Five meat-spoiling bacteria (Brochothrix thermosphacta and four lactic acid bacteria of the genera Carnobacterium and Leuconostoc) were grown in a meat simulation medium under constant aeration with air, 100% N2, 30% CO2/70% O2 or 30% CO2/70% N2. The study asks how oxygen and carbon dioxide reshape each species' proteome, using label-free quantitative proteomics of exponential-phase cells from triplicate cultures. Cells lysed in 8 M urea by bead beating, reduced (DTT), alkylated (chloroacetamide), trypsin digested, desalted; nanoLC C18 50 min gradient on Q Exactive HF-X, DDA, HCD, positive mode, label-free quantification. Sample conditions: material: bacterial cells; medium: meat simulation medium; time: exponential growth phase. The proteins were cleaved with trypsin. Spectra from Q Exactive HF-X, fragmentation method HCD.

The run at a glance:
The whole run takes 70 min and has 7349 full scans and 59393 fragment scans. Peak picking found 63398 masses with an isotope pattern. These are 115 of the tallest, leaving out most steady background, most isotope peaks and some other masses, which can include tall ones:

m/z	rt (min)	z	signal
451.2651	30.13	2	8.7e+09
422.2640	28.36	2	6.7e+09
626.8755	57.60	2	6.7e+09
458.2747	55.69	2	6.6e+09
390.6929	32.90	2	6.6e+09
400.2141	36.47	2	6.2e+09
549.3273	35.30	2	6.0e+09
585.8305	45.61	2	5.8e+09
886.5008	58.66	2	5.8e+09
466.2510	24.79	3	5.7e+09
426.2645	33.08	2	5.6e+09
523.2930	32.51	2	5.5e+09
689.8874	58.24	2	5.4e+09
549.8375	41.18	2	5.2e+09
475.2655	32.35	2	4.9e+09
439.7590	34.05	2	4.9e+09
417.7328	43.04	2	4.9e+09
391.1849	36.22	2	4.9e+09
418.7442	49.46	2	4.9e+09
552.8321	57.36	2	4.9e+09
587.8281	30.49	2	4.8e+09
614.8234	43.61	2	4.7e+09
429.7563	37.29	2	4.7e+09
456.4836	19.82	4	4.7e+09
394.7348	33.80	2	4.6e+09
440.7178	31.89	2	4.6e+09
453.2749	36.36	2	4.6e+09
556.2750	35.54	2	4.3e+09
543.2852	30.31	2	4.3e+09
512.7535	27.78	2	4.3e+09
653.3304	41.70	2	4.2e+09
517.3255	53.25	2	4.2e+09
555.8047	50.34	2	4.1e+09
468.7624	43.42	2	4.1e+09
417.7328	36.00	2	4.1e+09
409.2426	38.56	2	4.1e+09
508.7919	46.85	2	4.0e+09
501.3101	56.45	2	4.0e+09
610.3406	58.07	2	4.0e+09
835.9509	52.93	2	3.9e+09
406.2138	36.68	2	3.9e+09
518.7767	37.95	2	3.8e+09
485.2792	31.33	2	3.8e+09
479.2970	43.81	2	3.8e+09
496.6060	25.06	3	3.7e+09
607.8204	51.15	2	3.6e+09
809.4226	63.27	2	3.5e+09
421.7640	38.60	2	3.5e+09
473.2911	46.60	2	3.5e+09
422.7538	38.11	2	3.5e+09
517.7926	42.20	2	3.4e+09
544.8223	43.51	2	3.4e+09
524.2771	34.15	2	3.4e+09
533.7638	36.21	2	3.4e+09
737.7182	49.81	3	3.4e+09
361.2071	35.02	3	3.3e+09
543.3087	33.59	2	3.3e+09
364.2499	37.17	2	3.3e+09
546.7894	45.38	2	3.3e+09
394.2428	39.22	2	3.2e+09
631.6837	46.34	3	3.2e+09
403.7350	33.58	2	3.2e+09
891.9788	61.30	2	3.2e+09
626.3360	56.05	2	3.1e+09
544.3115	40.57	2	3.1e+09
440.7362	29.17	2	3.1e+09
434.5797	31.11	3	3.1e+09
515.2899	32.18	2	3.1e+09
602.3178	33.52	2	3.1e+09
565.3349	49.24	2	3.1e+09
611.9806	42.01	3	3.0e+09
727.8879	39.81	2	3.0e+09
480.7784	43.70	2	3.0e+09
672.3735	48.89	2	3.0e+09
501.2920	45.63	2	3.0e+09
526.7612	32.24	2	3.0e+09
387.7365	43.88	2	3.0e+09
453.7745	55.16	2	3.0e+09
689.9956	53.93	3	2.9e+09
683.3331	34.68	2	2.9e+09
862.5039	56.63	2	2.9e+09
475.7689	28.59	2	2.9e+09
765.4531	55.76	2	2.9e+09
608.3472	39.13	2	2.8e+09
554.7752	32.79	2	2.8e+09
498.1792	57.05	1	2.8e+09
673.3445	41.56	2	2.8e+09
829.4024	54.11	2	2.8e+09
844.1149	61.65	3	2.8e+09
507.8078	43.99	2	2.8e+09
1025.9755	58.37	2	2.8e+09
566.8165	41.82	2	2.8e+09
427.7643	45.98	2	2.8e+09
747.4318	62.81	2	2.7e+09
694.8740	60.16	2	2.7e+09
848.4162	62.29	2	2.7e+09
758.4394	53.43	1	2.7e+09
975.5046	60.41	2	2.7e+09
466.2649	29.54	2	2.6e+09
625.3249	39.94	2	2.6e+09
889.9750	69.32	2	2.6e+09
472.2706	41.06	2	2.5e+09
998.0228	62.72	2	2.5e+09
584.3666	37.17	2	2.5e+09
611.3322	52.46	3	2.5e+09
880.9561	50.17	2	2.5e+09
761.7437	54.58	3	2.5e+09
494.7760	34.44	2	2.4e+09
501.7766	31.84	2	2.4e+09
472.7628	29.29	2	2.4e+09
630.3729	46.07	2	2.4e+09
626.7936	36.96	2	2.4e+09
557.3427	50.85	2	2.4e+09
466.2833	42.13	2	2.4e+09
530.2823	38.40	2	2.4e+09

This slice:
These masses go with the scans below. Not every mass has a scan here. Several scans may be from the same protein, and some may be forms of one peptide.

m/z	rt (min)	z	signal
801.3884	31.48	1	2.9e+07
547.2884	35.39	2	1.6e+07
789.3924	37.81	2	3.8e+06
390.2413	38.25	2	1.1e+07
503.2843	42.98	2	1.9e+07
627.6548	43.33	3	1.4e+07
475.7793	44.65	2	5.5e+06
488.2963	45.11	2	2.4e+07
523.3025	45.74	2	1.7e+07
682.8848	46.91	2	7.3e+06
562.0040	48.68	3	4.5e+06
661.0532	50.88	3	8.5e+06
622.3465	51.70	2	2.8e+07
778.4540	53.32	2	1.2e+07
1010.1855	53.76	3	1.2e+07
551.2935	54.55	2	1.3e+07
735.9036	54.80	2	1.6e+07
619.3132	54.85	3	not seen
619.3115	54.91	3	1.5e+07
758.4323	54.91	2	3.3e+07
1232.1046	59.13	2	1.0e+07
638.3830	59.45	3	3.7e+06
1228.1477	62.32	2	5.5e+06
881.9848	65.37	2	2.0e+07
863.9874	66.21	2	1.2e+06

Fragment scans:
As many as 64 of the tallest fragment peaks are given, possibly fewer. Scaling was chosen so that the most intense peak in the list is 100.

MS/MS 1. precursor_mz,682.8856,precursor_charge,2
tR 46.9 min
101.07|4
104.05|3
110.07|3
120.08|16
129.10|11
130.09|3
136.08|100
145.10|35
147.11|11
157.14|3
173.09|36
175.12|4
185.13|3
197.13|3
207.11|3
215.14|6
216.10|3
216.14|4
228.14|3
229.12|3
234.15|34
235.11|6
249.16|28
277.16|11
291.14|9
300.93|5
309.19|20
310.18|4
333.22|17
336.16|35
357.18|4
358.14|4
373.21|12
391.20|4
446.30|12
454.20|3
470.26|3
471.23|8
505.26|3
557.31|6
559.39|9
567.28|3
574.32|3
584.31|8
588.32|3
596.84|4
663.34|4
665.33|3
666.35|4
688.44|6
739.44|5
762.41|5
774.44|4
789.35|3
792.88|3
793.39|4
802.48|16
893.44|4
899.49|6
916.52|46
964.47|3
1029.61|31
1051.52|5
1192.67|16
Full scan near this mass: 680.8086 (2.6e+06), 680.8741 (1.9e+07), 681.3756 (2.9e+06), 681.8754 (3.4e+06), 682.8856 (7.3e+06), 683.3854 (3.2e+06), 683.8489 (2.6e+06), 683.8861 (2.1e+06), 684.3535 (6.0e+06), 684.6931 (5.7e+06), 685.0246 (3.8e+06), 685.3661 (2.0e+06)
Top hit: TAYLNNELLVSK, probability 99%
From: DNA polymerase III subunit alpha (KIJ12_07695, A0A9Q3SWG0)
Explained peaks: 136.08 Imm-Y | 916.52 y(8) | 173.09 b(2) | 336.16 b(3) | 145.10 a(2) | 234.15 y(2) | 1029.61 y(9) | 249.16 int YL-CO | 333.22 y(3) | 802.48 y(7) | 1192.67 y(10) | 446.30 y(4) | 147.11 y(1) | 129.10 y(1)-H2O | 277.16 int YL | 559.39 y(5) | 471.23 int LNNE | 688.44 y(6) | 235.11 int AY | 899.49 y(8)-NH3 | 596.84 y(10) 2+ | 216.14 y(2)-H2O | 391.20 int YLN | 358.14 int NNE | 357.18 int NEL | 130.09 y(1)-NH3 | 207.11 int AY-CO | 228.14 int LN | 470.26 int NELL | 588.32 y(10)-NH3 2+ | 789.35 b(7)-NH3

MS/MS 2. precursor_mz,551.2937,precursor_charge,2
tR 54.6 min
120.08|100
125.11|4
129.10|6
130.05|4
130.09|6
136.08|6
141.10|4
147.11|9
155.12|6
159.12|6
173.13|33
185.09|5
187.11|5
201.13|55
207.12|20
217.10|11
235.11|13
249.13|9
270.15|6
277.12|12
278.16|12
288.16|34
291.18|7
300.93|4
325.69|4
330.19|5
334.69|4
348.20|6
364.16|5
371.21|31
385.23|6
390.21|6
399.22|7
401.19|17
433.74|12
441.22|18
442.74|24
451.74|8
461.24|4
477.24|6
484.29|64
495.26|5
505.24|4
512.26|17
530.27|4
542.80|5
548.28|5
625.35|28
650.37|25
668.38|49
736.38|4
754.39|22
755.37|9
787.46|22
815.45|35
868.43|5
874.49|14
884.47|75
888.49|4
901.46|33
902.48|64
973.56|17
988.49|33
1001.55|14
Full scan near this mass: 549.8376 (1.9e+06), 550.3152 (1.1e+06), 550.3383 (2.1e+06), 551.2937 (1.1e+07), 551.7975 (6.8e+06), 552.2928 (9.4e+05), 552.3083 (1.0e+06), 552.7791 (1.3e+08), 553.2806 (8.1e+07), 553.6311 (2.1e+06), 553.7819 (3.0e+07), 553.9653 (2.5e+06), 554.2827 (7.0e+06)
Top hit: LSFELAYMK, probability 99%
From: DNA polymerase III subunit alpha (KIJ12_07695, A0A9Q3SWG0)
Explained peaks: 120.08 Imm-F | 201.13 b(2) | 173.13 a(2) | 901.46 y(7) | 988.49 y(8) | 625.35 y(5) | 754.39 y(6) | 441.22 y(3) | 512.26 y(4) | 278.16 y(2) | 147.11 y(1) | 390.21 int FEL | 136.08 Imm-Y | 477.24 b(4) | 348.20 b(3) | 130.09 y(1)-NH3 | 129.10 y(1)-H2O | 330.19 b(3)-H2O | 364.16 int SFE | 461.24 int FELA | 736.38 y(6)-H2O

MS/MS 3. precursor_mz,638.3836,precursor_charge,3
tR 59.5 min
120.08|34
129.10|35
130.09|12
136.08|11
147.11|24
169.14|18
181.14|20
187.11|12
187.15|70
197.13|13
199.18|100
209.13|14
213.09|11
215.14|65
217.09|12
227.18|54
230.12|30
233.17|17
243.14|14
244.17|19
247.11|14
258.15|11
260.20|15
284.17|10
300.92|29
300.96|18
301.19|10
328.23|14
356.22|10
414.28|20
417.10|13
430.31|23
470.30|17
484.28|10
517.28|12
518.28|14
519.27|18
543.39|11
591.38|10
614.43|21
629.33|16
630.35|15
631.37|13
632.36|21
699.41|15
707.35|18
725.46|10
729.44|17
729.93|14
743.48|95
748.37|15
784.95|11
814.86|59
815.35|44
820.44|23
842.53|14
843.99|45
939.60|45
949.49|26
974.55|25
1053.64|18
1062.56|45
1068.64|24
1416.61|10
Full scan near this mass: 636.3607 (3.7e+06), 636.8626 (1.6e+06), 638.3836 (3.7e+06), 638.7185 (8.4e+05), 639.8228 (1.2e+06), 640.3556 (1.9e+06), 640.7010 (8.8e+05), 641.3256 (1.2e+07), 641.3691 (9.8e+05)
Top hit: LLTQFEKNPVEALGLLK, probability 99%
From: DNA polymerase III subunit alpha (KIJ12_07695, A0A9Q3SWG0)
Explained peaks: 199.18 a(2) | 743.48 y(7) | 187.15 y(3) 2+ | 215.14 int LT | 227.18 b(2) | 939.60 y(9) | 843.99 y(15) 2+ | 129.10 y(1)-H2O | 120.08 Imm-F | 230.12 int TQ | 974.55 b(8) | 147.11 y(1) | 430.31 y(4) | 614.43 y(6) | 169.14 int PV-CO | 1053.64 y(10) | 729.44 y(13) 2+ | 470.30 y(9) 2+ | 260.20 y(2) | 328.23 b(3) | 197.13 int PV | 130.09 y(1)-NH3 | 258.15 int EK | 784.95 y(14)-NH3 2+ | 543.39 y(5) | 591.38 y(11) 2+ | 725.46 y(7)-H2O

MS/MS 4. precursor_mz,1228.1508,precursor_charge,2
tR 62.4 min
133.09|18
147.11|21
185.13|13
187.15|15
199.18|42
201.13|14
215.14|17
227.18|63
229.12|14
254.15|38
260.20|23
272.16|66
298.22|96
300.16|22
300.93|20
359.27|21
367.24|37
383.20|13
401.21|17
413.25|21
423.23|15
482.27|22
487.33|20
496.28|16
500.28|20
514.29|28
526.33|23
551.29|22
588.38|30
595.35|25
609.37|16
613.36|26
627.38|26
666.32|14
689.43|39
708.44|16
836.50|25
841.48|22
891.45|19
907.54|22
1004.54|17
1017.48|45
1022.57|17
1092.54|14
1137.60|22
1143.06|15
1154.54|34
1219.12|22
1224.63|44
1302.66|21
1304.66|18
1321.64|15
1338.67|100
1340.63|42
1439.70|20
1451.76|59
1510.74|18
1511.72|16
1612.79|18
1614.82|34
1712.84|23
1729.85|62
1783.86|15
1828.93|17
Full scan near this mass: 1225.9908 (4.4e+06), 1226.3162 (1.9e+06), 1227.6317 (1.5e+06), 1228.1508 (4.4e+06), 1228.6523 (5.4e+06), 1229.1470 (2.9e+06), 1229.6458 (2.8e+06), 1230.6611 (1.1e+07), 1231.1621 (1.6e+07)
Top hit: LIALDTVDYLNSDDAFTTQVLK, probability 99%
From: a variant or close relative of DNA polymerase III subunit alpha (KIJ12_07695, A0A9Q3SWG0)
Explained peaks: 1338.67 y(12) | 298.22 b(3) | 227.18 b(2) | 1729.85 y(15) | 1451.76 y(13) | 1224.63 y(11) | 199.18 a(2) | 689.43 y(6) | 1614.82 y(14) | 588.38 y(5) | 627.38 b(6) | 836.50 y(7) | 260.20 y(2) | 526.33 b(5) | 841.48 b(8) | 907.54 y(8) | 1137.60 y(10) | 300.16 int ALD | 147.11 y(1) | 359.27 y(3) | 413.25 int IALD | 487.33 y(4) | 1004.54 b(9) | 1828.93 y(16) | 401.21 int ALDT | 1022.57 y(9) | 609.37 b(6)-H2O | 708.44 b(7)-H2O | 1321.64 y(12)-NH3 | 201.13 int TV | 229.12 int LD | 185.13 int IA

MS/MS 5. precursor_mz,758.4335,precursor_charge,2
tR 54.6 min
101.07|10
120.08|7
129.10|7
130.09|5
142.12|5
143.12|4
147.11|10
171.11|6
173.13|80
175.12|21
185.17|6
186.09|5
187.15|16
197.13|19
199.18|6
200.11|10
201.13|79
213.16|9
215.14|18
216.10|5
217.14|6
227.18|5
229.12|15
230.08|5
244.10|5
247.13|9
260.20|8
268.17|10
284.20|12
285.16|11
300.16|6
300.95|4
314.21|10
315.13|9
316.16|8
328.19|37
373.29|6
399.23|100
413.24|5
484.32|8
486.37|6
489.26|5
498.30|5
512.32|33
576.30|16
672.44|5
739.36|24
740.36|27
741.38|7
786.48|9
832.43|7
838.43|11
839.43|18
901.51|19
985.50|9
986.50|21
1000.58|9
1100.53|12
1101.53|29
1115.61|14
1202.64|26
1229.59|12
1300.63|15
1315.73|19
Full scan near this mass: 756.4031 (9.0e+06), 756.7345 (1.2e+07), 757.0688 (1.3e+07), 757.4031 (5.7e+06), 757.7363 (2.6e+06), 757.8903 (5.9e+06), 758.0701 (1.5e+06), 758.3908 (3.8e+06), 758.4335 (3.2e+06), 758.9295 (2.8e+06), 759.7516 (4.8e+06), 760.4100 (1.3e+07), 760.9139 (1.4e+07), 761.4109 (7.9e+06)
Top hit: TVLSDVDNGELLLK, probability 90%
From: DNA polymerase III subunit alpha (KIJ12_07695, A0A9Q3SWG0)
Explained peaks: 173.13 a(2) | 201.13 b(2) | 1202.64 y(11) | 901.51 y(8) | 1315.73 y(12) | 1115.61 y(10) | 147.11 y(1) | 314.21 b(3) | 786.48 y(7) | 1000.58 y(9) | 316.16 int LSD | 260.20 y(2) | 129.10 y(1)-H2O | 300.16 int GEL | 373.29 y(3) | 486.37 y(4) | 413.24 int GELL | 672.44 y(6) | 130.09 y(1)-NH3
Apparently also in the isolation window: LTAQDFVYSWQR, 2+, precursor 757.38. Ions: 175.12 y(1) | 215.14 b(2) | 489.26 y(3) | 576.30 y(4) | 739.36 y(5) | 838.43 y(6) | 985.50 y(7) | 1100.53 y(8)

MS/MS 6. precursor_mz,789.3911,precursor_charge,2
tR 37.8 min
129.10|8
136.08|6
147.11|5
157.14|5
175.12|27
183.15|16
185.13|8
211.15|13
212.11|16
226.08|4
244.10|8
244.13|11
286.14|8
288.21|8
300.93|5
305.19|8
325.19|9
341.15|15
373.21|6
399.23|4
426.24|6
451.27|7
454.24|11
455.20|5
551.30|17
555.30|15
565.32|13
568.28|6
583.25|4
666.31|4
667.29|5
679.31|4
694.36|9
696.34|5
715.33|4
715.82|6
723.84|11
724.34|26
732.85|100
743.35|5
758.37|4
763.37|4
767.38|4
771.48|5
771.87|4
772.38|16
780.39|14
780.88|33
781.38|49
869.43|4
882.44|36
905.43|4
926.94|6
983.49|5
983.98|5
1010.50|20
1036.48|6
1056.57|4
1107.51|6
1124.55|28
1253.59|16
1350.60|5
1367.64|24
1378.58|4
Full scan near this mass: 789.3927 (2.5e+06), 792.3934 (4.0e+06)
Top hit: LPNENQTSENYLR, probability 99%
From: DNA polymerase III subunit alpha (KIJ12_07695, A0A9Q3SWG0)
Explained peaks: 732.85 y(12) 2+ | 781.38 prec-NH3 2+ M+1 | 882.44 y(7) | 780.88 prec-NH3 2+ | 1124.55 y(9) | 175.12 y(1) | 724.34 y(12)-NH3 2+ | 1367.64 y(11) | 1010.50 y(8) | 183.15 a(2) | 212.11 int PN | 1253.59 y(10) | 341.15 int PNE | 780.39 prec-H2O 2+ | 565.32 y(4) | 211.15 b(2) | 723.84 y(12)-H2O 2+ | 454.24 b(4) | 694.36 y(5) | 325.19 b(3) | 288.21 y(2) | 244.10 int NE | 451.27 y(3) | 1107.51 y(9)-NH3 | 136.08 Imm-Y | 568.28 b(5) | 426.24 a(4) | 455.20 int PNEN | 696.34 b(6) | 1350.60 y(11)-NH3 | 583.25 int PNENQ | 679.31 b(6)-NH3 | 226.08 int NE-H2O | 763.37 y(6)-H2O

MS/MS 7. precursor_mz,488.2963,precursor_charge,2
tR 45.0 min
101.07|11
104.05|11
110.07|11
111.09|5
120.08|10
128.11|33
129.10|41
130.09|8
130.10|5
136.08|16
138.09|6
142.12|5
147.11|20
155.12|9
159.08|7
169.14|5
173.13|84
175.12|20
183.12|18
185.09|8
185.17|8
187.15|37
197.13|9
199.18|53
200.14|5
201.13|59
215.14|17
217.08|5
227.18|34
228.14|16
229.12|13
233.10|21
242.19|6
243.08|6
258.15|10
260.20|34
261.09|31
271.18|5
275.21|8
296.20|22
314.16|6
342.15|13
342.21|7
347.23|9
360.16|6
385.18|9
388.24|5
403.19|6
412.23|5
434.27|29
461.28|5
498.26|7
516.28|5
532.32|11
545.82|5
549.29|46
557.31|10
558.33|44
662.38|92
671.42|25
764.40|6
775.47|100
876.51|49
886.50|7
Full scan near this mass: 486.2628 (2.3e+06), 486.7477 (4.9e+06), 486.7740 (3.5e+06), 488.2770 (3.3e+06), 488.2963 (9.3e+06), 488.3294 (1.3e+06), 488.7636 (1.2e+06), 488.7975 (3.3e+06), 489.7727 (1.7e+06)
Top hit: VTILDSSLK, probability 99%
From: DNA polymerase III subunit alpha (KIJ12_07695, A0A9Q3SWG0)
Explained peaks: 775.47 y(7) | 662.38 y(6) | 173.13 a(2) | 201.13 b(2) | 199.18 int IL-CO | 876.51 y(8) | 549.29 y(5) | 129.10 y(1)-H2O | 187.15 int TI-CO | 260.20 y(2) | 227.18 int IL | 434.27 y(4) | 296.20 b(3)-H2O | 147.11 y(1) | 183.12 b(2)-H2O | 215.14 int TI | 229.12 int LD | 347.23 y(3) | 197.13 int TI-H2O | 130.09 y(1)-NH3 | 342.21 int ILD | 242.19 y(2)-H2O | 403.19 int LDSS | 388.24 y(7) 2+

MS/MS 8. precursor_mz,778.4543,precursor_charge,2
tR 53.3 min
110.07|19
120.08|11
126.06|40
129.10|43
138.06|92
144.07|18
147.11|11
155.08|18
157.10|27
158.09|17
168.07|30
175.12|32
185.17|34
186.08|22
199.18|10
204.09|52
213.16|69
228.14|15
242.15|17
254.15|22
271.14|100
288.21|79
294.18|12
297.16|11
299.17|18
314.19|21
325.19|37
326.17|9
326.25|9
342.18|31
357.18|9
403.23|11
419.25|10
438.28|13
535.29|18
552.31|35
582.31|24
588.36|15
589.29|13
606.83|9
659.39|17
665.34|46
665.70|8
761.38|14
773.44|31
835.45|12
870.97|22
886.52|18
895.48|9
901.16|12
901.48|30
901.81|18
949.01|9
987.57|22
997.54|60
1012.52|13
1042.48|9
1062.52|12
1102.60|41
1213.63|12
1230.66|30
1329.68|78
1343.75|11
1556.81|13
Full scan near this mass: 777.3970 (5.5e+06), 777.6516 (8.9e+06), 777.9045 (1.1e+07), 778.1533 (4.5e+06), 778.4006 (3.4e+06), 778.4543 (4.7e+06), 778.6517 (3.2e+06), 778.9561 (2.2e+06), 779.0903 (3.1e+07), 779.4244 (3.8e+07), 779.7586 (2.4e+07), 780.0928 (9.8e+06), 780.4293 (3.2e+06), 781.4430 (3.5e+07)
Top hit: VLIQDTLNASNVLR, probability 99%
From: DNA polymerase III subunit alpha (KIJ12_07695, A0A9Q3SWG0)
Explained peaks: 288.21 y(2) | 213.16 b(2) | 1102.60 y(10) | 552.31 b(5)-NH3 | 185.17 a(2) | 175.12 y(1) | 773.44 y(7) | 1230.66 y(11) | 987.57 y(9) | 886.52 y(8) | 299.17 int LNA | 158.09 y(1)-NH3 | 659.39 y(6) | 588.36 y(5) | 1213.63 y(11)-NH3 | 1343.75 y(12) | 326.25 b(3) | 606.83 y(11)-H2O 2+ | 357.18 int IQD
Apparently also in the isolation window: GVNAPGVAINLPGITEKDADDIR, 3+, precursor 779.09. Ions: 157.10 b(2) | 271.14 b(3) | 342.18 b(4) | 403.23 y(3) | 1062.52 y(9) | 1329.68 y(12) | 1556.81 y(14)

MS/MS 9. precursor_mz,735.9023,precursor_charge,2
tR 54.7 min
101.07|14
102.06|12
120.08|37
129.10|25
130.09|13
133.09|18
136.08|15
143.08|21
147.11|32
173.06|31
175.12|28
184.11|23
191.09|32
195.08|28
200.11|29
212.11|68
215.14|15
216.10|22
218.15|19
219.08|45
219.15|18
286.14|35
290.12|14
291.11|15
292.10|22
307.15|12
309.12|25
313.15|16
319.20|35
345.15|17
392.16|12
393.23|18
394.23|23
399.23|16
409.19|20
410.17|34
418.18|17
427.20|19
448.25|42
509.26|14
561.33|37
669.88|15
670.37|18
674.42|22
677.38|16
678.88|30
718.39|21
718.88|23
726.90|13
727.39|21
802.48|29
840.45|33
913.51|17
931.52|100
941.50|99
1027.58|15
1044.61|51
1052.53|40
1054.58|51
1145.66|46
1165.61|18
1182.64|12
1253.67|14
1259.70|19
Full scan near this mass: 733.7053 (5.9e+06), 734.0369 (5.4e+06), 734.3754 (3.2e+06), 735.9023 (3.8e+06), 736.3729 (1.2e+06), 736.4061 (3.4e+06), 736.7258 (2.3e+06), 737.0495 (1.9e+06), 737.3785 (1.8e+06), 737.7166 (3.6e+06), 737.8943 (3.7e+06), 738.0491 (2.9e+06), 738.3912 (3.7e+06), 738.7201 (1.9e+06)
Top hit: NPNTIEQIIETAK, probability 99%
From: DNA polymerase III subunit alpha (KIJ12_07695, A0A9Q3SWG0)
Explained peaks: 931.52 y(8) | 212.11 b(2) | 1044.61 y(9) | 1145.66 y(10) | 448.25 y(4) | 561.33 y(5) | 319.20 y(3) | 410.17 b(4)-NH3 | 147.11 y(1) | 678.88 y(12) 2+ | 802.48 y(7) | 195.08 b(2)-NH3 | 129.10 y(1)-H2O | 309.12 b(3)-NH3 | 184.11 a(2) | 674.42 y(6) | 216.10 int NT | 727.39 prec-NH3 2+ | 409.19 b(4)-H2O | 427.20 b(4) | 218.15 y(2) | 1259.70 y(11) | 670.37 y(12)-NH3 2+ | 393.23 y(7)-NH3 2+ | 913.51 y(8)-H2O | 313.15 int PNT | 669.88 y(12)-H2O 2+ | 1027.58 y(9)-NH3 | 215.14 int TI | 101.07 Imm-Q | 130.09 y(1)-NH3 | 726.90 prec-H2O 2+ | 102.06 Imm-E

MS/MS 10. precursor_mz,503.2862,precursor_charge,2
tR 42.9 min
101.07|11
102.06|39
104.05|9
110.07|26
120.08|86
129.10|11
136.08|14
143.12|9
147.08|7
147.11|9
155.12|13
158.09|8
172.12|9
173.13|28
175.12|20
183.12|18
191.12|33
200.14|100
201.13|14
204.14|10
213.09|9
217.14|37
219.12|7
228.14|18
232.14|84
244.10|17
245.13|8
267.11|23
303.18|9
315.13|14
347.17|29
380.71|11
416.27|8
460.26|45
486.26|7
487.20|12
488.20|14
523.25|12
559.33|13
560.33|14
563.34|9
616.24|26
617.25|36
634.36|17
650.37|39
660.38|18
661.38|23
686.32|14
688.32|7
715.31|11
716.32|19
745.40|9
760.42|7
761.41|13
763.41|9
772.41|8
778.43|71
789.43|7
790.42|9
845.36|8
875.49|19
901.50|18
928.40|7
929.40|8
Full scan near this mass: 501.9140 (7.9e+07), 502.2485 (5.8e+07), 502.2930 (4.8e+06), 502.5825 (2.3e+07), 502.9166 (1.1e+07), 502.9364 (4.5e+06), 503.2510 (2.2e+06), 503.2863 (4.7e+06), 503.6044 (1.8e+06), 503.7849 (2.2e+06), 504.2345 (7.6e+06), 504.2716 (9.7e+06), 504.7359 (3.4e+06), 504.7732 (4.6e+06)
Top hit: NIQSFIQR, probability 99%
From: DNA polymerase III subunit alpha (KIJ12_07695, A0A9Q3SWG0)
Explained peaks: 200.14 a(2) | 120.08 Imm-F | 778.43 y(6) | 650.37 y(5) | 175.12 y(1) | 228.14 b(2) | 761.41 y(6)-NH3 | 380.71 y(6)-H2O 2+ | 101.07 Imm-Q | 303.18 y(2) | 563.34 y(4) | 416.27 y(3) | 158.09 y(1)-NH3 | 760.42 y(6)-H2O
Apparently also in the isolation window: HEGYEVETVLDGR, 3+, precursor 501.91. Ions: 232.14 y(2) | 267.11 b(2) | 347.17 y(3) | 460.26 y(4) | 487.20 b(4) | 559.33 y(5) | 616.24 b(5) | 660.38 y(6) | 715.31 b(6)

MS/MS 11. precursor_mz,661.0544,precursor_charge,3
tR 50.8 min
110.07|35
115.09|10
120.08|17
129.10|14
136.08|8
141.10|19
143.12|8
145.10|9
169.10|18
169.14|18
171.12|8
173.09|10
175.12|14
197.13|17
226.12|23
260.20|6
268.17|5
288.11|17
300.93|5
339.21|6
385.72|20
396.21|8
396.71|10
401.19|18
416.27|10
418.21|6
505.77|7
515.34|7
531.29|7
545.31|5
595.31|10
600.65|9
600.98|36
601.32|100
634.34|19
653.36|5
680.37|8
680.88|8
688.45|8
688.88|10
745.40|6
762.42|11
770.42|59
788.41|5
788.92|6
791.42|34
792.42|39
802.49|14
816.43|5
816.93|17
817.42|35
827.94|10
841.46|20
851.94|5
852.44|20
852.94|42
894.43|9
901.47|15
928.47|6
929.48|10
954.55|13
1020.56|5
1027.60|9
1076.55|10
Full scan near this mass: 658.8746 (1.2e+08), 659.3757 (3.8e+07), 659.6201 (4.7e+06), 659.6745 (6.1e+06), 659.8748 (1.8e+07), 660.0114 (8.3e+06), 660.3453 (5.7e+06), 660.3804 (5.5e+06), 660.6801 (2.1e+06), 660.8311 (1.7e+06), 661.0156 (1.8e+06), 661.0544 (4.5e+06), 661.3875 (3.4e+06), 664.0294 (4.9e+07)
Top hit: KLYLGINPQLAPQIQER, probability 90%
From: DNA polymerase III subunit alpha (KIJ12_07695, A0A9Q3SWG0)
Explained peaks: 770.42 y(6) | 841.46 y(7) | 385.72 y(6) 2+ | 802.49 b(7) | 175.12 y(1) | 954.55 y(8) | 1027.60 b(9) | 136.08 Imm-Y | 688.45 b(6) | 545.31 y(4)

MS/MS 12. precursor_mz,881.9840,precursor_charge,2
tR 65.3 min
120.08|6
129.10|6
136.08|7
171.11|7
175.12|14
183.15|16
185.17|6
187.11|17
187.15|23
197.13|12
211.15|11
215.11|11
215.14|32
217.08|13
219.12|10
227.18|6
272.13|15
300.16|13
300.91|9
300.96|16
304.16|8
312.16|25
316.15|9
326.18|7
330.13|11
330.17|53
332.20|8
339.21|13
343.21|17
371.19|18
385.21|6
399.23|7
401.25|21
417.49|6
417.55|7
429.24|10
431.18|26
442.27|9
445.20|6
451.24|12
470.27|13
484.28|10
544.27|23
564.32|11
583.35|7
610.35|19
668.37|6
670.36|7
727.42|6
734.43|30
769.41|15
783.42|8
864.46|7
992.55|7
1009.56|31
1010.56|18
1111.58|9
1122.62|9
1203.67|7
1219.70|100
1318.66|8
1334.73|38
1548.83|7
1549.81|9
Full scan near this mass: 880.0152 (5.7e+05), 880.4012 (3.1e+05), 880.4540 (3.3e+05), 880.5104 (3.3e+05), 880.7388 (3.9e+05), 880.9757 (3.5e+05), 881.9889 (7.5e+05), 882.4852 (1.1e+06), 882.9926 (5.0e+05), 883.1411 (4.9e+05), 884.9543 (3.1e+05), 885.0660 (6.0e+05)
Top hit: ITDVDPIQFGLLFER, probability 99%
From: DNA polymerase III subunit alpha (KIJ12_07695, A0A9Q3SWG0)
Explained peaks: 1219.70 y(10) | 330.17 b(3) | 1334.73 y(11) | 215.14 b(2) | 1009.56 y(8) | 734.43 y(6) | 431.18 int TDVD | 312.16 b(3)-H2O | 187.15 a(2) | 544.27 b(5) | 401.25 a(4) | 610.35 y(10) 2+ | 187.11 int DV-CO | 183.15 int PI-CO | 175.12 y(1) | 339.21 int PIQ | 217.08 int TD | 451.24 y(3) | 197.13 b(2)-H2O | 211.15 int PI | 564.32 y(4) | 330.13 int DVD | 215.11 int DV | 429.24 b(4) | 316.15 int TDV | 304.16 y(2) | 171.11 int GL | 864.46 b(8)-H2O | 326.18 int DPI | 1548.83 y(13) | 227.18 int LL | 120.08 Imm-F

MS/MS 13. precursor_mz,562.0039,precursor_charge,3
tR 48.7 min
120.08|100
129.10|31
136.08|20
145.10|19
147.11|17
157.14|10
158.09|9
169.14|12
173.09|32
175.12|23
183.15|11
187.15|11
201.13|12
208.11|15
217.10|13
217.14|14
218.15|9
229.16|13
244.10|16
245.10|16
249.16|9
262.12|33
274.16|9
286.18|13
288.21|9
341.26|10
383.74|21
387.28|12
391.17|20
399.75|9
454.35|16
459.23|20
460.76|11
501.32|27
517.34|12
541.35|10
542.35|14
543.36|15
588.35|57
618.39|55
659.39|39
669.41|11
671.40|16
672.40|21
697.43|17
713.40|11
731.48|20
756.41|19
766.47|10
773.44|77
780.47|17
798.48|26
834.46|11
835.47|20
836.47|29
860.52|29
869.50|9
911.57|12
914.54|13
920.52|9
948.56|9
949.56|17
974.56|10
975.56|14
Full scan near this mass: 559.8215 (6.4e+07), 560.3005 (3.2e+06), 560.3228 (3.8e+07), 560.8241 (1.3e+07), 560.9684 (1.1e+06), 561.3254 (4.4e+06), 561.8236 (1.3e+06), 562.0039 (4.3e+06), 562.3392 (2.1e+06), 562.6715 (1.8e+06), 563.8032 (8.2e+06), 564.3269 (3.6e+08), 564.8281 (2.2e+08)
Against scan 8, the neutral mass is about 128.10 Da heavier. Recurring here: scan 8's y(1), y(5), y(6) and y(7). Shifted by that mass: that scan's b(2) to 341.26 (b(3) here), b(3) to 454.35 (b(4) here).
Top hit: KVLIQDTLNASNVLR, probability 99%
From: DNA polymerase III subunit alpha (KIJ12_07695, A0A9Q3SWG0)
Explained peaks: 773.44 y(7) | 588.35 y(5) | 659.39 y(6) | 501.32 y(4) | 798.48 b(7) | 175.12 y(1) | 756.41 y(7)-NH3 | 780.47 b(7)-H2O | 697.43 b(6) | 454.35 b(4) | 387.28 y(3) | 911.57 b(8) | 341.26 b(3) | 399.75 b(7) 2+ | 158.09 y(1)-NH3 | 869.50 y(8)-NH3
Apparently also in the isolation window: FNEITASLVK, 2+, precursor 561.32. Ions: 147.11 y(1) | 262.12 b(2) | 391.17 b(3) | 517.34 y(5) | 618.39 y(6) | 731.48 y(7) | 860.52 y(8) | 974.56 y(9)

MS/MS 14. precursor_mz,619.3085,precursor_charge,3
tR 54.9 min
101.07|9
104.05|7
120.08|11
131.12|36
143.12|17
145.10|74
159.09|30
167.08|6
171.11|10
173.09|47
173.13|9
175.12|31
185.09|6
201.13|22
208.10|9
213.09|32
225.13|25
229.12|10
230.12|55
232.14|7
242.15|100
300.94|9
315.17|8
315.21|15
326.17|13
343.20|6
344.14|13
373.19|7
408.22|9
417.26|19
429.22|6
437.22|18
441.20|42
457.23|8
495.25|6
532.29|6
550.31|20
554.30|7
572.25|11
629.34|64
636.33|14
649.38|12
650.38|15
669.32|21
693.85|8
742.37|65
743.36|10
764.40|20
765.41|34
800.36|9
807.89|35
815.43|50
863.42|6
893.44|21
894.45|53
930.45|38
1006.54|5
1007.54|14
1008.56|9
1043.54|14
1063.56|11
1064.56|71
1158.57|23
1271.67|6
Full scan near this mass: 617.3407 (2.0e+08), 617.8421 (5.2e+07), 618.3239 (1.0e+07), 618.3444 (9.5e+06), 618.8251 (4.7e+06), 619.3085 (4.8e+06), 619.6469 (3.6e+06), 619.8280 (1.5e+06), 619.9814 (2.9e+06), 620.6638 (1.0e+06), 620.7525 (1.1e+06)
Top hit: IQMPDIDIDWPDNKR, probability 90%
From: DNA polymerase III subunit alpha (KIJ12_07695, A0A9Q3SWG0)
Explained peaks: 242.15 b(2) | 742.37 y(12) 2+ | 629.34 y(5) | 815.43 y(6) | 441.20 int PDID | 930.45 y(7) | 807.89 y(13) 2+ | 175.12 y(1) | 159.09 Imm-W | 225.13 b(2)-NH3 | 1158.57 y(9) | 669.32 int PDIDID | 417.26 y(3) | 1043.54 y(8) | 636.33 y(10) 2+ | 326.17 int PDI | 408.22 y(6) 2+ | 101.07 Imm-Q | 693.85 y(11) 2+ | 104.05 Imm-M | 373.19 b(3) | 495.25 y(12) 3+ | 863.42 y(14)-NH3 2+ | 532.29 y(4)
Apparently also in the isolation window: TAGLEDVIFDR, 2+, precursor 618.32. Ions: 173.09 b(2) | 230.12 b(3) | 343.20 b(4) | 437.22 y(3) | 550.31 y(4) | 649.38 y(5) | 764.40 y(6) | 893.44 y(7) | 1063.56 y(9)

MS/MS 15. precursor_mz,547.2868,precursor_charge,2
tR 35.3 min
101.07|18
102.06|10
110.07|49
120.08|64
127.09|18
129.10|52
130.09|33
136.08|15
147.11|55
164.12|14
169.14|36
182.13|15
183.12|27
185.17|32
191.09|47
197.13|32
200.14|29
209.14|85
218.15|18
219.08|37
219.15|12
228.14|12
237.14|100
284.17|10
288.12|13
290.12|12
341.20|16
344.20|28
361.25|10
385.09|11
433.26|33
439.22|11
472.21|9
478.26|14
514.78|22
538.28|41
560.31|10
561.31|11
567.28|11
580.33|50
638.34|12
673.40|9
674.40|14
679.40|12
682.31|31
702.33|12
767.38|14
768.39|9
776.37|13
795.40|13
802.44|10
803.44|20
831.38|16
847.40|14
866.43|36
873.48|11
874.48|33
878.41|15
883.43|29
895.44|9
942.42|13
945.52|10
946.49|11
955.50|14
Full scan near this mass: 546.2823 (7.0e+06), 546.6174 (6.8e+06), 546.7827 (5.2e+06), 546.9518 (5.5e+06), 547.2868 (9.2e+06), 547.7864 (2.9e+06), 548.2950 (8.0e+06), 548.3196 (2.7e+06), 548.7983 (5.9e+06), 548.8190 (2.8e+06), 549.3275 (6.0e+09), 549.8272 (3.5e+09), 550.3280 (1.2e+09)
Top hit: QVALDQYEK, probability 99%
From: DNA polymerase III subunit alpha (KIJ12_07695, A0A9Q3SWG0)
Explained peaks: 147.11 y(1) | 129.10 y(1)-H2O | 538.28 prec-H2O 2+ | 866.43 y(7) | 130.09 y(1)-NH3 | 682.31 y(5) | 200.14 a(2) | 101.07 a(1) | 136.08 Imm-Y | 795.40 y(6) | 228.14 b(2) | 567.28 y(4) | 439.22 y(3) | 102.06 Imm-E
Apparently also in the isolation window: HVPVFVQEDM[Oxidation]VGHK, 3+, precursor 546.62. Ions: 237.14 b(2) | 284.17 y(2) | 341.20 y(3) | 433.26 b(4) | 580.33 b(5) | 679.40 b(6) | 702.33 y(6) | 831.38 y(7)

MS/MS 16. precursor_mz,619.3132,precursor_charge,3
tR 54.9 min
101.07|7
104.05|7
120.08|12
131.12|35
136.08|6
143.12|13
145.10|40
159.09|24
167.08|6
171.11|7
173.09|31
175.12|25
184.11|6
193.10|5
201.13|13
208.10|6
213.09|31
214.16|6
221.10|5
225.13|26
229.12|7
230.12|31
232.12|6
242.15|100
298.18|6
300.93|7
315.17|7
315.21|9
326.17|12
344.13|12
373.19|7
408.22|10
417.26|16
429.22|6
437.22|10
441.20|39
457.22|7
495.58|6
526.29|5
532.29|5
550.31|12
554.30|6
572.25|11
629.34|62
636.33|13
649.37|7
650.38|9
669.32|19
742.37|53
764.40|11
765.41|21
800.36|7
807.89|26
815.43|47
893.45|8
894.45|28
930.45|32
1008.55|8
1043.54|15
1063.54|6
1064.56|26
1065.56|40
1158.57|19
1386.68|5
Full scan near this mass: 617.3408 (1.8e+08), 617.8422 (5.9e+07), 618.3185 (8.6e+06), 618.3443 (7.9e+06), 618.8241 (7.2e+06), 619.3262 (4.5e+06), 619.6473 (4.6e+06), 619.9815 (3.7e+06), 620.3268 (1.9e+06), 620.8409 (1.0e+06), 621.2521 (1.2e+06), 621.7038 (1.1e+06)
The same precursor as scan 14 and at about the same time. Recurring here: that scan's y(6), y(6) 2+, y(7), y(8), y(9), y(10) 2+, y(12) 2+ and y(13) 2+.
Top hit: IQMPDIDIDWPDNKR, probability 99%
From: DNA polymerase III subunit alpha (KIJ12_07695, A0A9Q3SWG0)
Explained peaks: 242.15 b(2) | 629.34 y(5) | 742.37 y(12) 2+ | 815.43 y(6) | 441.20 int PDID | 930.45 y(7) | 213.09 int PD | 225.13 b(2)-NH3 | 807.89 y(13) 2+ | 175.12 y(1) | 159.09 Imm-W | 1158.57 y(9) | 669.32 int PDIDID | 417.26 y(3) | 1043.54 y(8) | 201.13 int DI-CO | 636.33 y(10) 2+ | 326.17 int PDI | 408.22 y(6) 2+ | 101.07 Imm-Q | 373.19 b(3) | 104.05 Imm-M | 229.12 int DI | 214.16 a(2) | 1386.68 y(11) | 532.29 y(4)
Apparently also in the isolation window: TAGLEDVIFDR, 2+, precursor 618.32. Ions: 173.09 b(2) | 230.12 b(3) | 437.22 y(3) | 550.31 y(4) | 649.37 y(5) | 764.40 y(6) | 893.45 y(7)

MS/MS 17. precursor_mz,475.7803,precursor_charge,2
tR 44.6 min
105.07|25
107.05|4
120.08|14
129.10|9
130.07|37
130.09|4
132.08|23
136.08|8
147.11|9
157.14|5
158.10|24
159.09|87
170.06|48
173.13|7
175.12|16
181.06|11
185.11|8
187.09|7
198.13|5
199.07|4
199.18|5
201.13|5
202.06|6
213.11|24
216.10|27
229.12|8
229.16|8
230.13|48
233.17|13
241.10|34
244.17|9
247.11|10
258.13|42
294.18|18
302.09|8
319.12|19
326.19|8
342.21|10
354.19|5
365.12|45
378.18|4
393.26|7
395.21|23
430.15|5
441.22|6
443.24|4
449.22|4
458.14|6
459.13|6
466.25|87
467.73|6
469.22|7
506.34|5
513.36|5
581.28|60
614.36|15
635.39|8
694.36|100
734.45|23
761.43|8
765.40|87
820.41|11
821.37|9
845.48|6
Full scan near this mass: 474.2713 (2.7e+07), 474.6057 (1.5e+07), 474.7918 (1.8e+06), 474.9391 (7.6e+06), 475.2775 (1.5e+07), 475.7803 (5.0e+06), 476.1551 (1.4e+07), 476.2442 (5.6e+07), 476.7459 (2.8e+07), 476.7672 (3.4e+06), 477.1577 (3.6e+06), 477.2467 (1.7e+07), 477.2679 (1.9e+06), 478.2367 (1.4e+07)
Top hit: SQVEIVFK as its M+1 isotope, probability 90%
From: DNA polymerase III subunit alpha (KIJ12_07695, A0A9Q3SWG0)
Explained peaks: 216.10 b(2) | 734.45 y(6) | 294.18 y(2) | 120.08 Imm-F | 129.10 y(1)-H2O | 147.11 y(1) | 635.39 y(5) | 393.26 y(3) | 845.48 y(7)-NH3 | 506.34 y(4) | 130.09 y(1)-NH3 | 199.07 b(2)-NH3

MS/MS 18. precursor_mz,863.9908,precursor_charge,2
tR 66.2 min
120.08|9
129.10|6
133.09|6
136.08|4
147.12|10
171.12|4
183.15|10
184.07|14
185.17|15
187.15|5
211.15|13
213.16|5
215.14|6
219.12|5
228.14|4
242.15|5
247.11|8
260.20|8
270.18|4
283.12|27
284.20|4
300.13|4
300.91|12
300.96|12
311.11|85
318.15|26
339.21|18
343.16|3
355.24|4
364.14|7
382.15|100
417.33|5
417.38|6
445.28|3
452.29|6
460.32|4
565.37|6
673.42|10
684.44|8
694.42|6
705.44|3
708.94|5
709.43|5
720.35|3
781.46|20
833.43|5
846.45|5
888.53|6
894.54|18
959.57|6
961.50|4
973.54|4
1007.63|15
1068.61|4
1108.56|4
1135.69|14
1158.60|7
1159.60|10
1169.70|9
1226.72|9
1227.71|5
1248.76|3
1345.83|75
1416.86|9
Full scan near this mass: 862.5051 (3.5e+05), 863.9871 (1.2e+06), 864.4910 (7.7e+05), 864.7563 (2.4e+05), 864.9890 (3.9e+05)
Top hit: M[Oxidation]YAPLQILSAYSLLK, probability 99%
From: DNA polymerase III subunit alpha (KIJ12_07695, A0A9Q3SWG0)
Explained peaks: 382.15 b(3) | 311.11 b(2) | 1345.83 y(12) | 283.12 a(2) | 318.15 b(3)-CH4SO | 781.46 y(7) | 894.54 y(8) | 339.21 int PLQ | 1007.63 y(9) | 1135.69 y(10) | 211.15 int PL | 673.42 y(12) 2+ | 147.12 y(1) | 183.15 int PL-CO | 1416.86 y(13) | 260.20 y(2) | 247.11 b(2)-CH4SO | 364.14 b(3)-H2O | 452.29 int PLQI | 565.37 int PLQIL | 694.42 y(6) | 129.10 y(1)-H2O | 708.94 y(13) 2+ | 242.15 int LQ | 833.43 b(7) | 355.24 int LQI | 136.08 Imm-Y | 460.32 y(4) | 1248.76 y(11) | 720.35 b(6)

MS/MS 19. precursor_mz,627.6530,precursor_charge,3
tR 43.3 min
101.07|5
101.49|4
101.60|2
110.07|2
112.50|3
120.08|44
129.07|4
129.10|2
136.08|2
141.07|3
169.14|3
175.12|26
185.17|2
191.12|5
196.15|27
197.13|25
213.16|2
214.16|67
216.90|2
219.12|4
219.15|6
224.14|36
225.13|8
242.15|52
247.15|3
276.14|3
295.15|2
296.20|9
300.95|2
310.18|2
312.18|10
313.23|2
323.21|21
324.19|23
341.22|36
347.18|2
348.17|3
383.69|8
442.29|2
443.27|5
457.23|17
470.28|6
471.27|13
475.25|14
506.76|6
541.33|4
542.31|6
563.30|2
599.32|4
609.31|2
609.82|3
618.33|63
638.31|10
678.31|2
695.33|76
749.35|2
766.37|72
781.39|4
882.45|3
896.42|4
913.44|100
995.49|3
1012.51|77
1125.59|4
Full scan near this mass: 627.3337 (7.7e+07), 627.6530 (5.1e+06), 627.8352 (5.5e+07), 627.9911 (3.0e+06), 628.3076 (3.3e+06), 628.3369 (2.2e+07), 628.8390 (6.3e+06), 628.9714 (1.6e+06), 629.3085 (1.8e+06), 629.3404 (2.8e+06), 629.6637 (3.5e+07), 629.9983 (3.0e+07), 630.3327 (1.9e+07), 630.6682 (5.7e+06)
Top hit: FRLPNENQTSENYLR, probability 60%
From: DNA polymerase III subunit alpha (KIJ12_07695, A0A9Q3SWG0), if the peptide is right
Explained peaks: 120.08 Imm-F | 175.12 y(1) | 101.07 Imm-Q | 781.39 y(6) | 136.08 Imm-Y

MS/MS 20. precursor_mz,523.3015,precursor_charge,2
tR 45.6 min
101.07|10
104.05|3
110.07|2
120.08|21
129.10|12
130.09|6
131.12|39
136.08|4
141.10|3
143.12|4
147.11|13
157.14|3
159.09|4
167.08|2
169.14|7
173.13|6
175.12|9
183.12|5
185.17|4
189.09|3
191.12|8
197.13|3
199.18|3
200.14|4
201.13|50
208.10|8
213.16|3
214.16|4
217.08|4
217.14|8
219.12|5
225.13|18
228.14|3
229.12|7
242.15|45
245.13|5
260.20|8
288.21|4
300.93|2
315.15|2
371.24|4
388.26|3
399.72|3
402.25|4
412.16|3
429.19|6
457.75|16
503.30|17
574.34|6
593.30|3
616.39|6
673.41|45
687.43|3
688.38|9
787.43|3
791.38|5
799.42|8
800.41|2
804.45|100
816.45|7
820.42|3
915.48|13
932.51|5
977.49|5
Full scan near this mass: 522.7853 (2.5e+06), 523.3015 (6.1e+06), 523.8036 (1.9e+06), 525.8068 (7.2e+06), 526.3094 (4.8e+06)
Top hit: LQMGLTNIR, probability 99%
From: DNA polymerase III subunit alpha (KIJ12_07695, A0A9Q3SWG0)
Explained peaks: 804.45 y(7) | 242.15 b(2) | 673.41 y(6) | 225.13 b(2)-NH3 | 503.30 y(4) | 457.75 y(8)-H2O 2+ | 915.48 y(8)-NH3 | 101.07 Imm-Q | 175.12 y(1) | 616.39 y(5) | 932.51 y(8) | 288.21 y(2) | 214.16 a(2) | 200.14 int NI-CO | 402.25 y(3) | 787.43 y(7)-NH3 | 228.14 int NI | 104.05 Imm-M

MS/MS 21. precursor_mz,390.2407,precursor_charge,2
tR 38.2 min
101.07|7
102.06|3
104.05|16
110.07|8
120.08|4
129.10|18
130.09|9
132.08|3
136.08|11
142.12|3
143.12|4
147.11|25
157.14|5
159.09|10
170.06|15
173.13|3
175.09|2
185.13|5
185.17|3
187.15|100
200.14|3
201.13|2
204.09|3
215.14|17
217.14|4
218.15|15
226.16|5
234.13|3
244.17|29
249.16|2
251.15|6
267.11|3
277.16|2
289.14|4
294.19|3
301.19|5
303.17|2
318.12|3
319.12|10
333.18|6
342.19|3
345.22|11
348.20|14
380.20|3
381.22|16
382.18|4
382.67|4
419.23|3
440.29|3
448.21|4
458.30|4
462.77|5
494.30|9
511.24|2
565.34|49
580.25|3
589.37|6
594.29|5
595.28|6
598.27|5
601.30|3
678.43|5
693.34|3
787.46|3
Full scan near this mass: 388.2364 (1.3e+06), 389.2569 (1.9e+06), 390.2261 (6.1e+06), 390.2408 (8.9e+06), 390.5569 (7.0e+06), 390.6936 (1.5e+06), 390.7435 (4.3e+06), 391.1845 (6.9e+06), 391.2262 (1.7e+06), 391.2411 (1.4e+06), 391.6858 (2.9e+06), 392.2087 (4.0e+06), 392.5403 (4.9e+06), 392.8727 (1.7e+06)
Top hit: TLALYAK, probability 99%
From: DNA polymerase III subunit alpha (KIJ12_07695, A0A9Q3SWG0)
Explained peaks: 187.15 a(2) | 565.34 y(5) | 147.11 y(1) | 129.10 y(1)-H2O | 215.14 b(2) | 381.22 y(3) | 218.15 y(2) | 348.20 int ALY | 136.08 Imm-Y | 130.09 y(1)-NH3 | 494.30 y(4) | 185.13 int LA | 678.43 y(6) | 157.14 int LA-CO | 419.23 int ALYA | 200.14 y(2)-H2O | 249.16 int LY-CO | 201.13 y(2)-NH3 | 277.16 int LY

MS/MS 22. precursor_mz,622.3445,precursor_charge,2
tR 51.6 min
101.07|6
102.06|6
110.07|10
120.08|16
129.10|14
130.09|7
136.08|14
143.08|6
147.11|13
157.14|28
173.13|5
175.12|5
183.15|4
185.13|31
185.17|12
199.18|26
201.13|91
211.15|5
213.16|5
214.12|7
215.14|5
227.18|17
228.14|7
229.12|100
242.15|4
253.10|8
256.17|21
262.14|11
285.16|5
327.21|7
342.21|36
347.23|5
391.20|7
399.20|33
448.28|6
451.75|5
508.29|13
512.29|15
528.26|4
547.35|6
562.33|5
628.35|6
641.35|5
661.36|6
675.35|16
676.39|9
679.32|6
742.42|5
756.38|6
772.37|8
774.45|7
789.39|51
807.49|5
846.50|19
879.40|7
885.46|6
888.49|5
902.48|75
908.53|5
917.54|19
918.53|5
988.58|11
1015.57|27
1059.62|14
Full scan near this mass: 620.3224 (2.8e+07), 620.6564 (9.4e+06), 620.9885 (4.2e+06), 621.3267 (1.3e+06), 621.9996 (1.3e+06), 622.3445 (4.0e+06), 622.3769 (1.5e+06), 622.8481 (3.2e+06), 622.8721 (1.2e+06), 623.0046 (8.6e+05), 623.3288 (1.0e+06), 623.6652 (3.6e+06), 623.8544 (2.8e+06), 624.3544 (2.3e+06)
Top hit: DLILNYLHDK, probability 99%
From: DNA polymerase III subunit alpha (KIJ12_07695, A0A9Q3SWG0)
Explained peaks: 229.12 b(2) | 201.13 a(2) | 902.48 y(7) | 789.39 y(6) | 342.21 b(3) | 399.20 y(3) | 1015.57 y(8) | 199.18 int LI-CO | 227.18 int LI | 675.35 y(5) | 512.29 y(4) | 129.10 y(1)-H2O | 136.08 Imm-Y | 147.11 y(1) | 508.29 y(8) 2+ | 262.14 y(2) | 110.07 Imm-H | 253.10 int HD | 772.37 y(6)-NH3 | 391.20 int LNY | 130.09 y(1)-NH3 | 228.14 int LN | 885.46 y(7)-NH3 | 451.75 y(7) 2+ | 528.26 int NYLH
Apparently also in the isolation window: ALAAAGLEVTSIK, 2+, precursor 622.38. Ions: 185.13 b(2) | 256.17 b(3) | 327.21 b(4) | 347.23 y(3) | 448.28 y(4) | 547.35 y(5) | 846.50 y(8) | 917.54 y(9) | 988.58 y(10) | 1059.62 y(11)

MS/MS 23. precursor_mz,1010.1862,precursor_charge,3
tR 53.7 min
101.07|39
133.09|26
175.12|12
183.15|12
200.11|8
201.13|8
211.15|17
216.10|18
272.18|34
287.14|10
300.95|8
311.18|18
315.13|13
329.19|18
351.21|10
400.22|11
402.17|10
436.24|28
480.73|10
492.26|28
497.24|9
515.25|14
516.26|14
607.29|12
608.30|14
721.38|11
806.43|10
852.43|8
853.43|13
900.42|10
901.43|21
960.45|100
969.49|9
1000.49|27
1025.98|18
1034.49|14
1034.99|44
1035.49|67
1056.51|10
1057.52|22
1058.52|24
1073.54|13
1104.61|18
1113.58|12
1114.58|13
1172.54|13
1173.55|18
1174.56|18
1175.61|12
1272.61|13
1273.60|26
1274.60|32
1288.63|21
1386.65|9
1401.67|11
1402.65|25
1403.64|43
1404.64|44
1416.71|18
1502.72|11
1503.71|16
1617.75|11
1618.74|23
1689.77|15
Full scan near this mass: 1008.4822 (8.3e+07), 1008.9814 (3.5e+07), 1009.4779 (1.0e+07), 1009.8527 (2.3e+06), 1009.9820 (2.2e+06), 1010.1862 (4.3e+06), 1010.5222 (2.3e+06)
Top hit: NYSTHAAGVVLSSEPLINTLPVQSGSDDR as its M+1 isotope, probability 90%
From: DNA polymerase III subunit alpha (KIJ12_07695, A0A9Q3SWG0)
Explained peaks: 960.45 y(9) | 101.07 Imm-Q | 1000.49 b(10) | 1058.52 y(10)-NH3 M+2 | 1057.52 y(10)-NH3 M+1 | 1288.63 y(12) | 901.43 b(9) | 1416.71 b(14) | 1114.58 b(11) M+1 | 1073.54 y(10) | 175.12 y(1) | 1113.58 b(11) | 806.43 y(15) 2+ | 480.73 y(9) 2+ | 1056.51 y(10)-NH3 | 969.49 b(19)-NH3 2+

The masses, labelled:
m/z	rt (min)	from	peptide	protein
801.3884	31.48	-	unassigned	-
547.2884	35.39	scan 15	QVALDQYEK	DNA polymerase III subunit alpha (A0A9Q3SWG0)
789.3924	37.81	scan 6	LPNENQTSENYLR	DNA polymerase III subunit alpha (A0A9Q3SWG0)
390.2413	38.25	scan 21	TLALYAK	DNA polymerase III subunit alpha (A0A9Q3SWG0)
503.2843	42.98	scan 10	NIQSFIQR	DNA polymerase III subunit alpha (A0A9Q3SWG0)
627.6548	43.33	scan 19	FRLPNENQTSENYLR (uncertain)	DNA polymerase III subunit alpha (A0A9Q3SWG0), if the peptide is right
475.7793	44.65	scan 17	SQVEIVFK as its M+1 isotope	DNA polymerase III subunit alpha (A0A9Q3SWG0)
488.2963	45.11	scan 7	VTILDSSLK	DNA polymerase III subunit alpha (A0A9Q3SWG0)
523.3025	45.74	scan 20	LQMGLTNIR	DNA polymerase III subunit alpha (A0A9Q3SWG0)
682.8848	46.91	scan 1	TAYLNNELLVSK	DNA polymerase III subunit alpha (A0A9Q3SWG0)
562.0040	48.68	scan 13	KVLIQDTLNASNVLR	DNA polymerase III subunit alpha (A0A9Q3SWG0)
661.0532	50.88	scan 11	KLYLGINPQLAPQIQER	DNA polymerase III subunit alpha (A0A9Q3SWG0)
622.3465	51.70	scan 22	DLILNYLHDK	DNA polymerase III subunit alpha (A0A9Q3SWG0)
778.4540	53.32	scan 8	VLIQDTLNASNVLR	DNA polymerase III subunit alpha (A0A9Q3SWG0)
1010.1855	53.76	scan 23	NYSTHAAGVVLSSEPLINTLPVQSGSDDR as its M+1 isotope	DNA polymerase III subunit alpha (A0A9Q3SWG0)
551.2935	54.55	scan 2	LSFELAYMK	DNA polymerase III subunit alpha (A0A9Q3SWG0)
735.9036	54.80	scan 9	NPNTIEQIIETAK	DNA polymerase III subunit alpha (A0A9Q3SWG0)
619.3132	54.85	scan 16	IQMPDIDIDWPDNKR	DNA polymerase III subunit alpha (A0A9Q3SWG0)
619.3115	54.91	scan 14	IQMPDIDIDWPDNKR	DNA polymerase III subunit alpha (A0A9Q3SWG0)
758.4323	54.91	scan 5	TVLSDVDNGELLLK	DNA polymerase III subunit alpha (A0A9Q3SWG0)
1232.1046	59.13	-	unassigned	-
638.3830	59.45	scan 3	LLTQFEKNPVEALGLLK	DNA polymerase III subunit alpha (A0A9Q3SWG0)
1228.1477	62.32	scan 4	LIALDTVDYLNSDDAFTTQVLK	a variant or close relative of DNA polymerase III subunit alpha (A0A9Q3SWG0)
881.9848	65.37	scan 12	ITDVDPIQFGLLFER	DNA polymerase III subunit alpha (A0A9Q3SWG0)
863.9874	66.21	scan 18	M[Oxidation]YAPLQILSAYSLLK	DNA polymerase III subunit alpha (A0A9Q3SWG0)

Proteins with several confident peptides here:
- Scans 1, 2, 3, 4, 5, 6, 7, 8, 9, 10, 11, 12, 13, 14, 15, 16, 17, 18, 20, 21, 22 and 23: 21 peptides of DNA polymerase III subunit alpha (KIJ12_07695, A0A9Q3SWG0) or of its close relatives. Scan 19 may belong here too.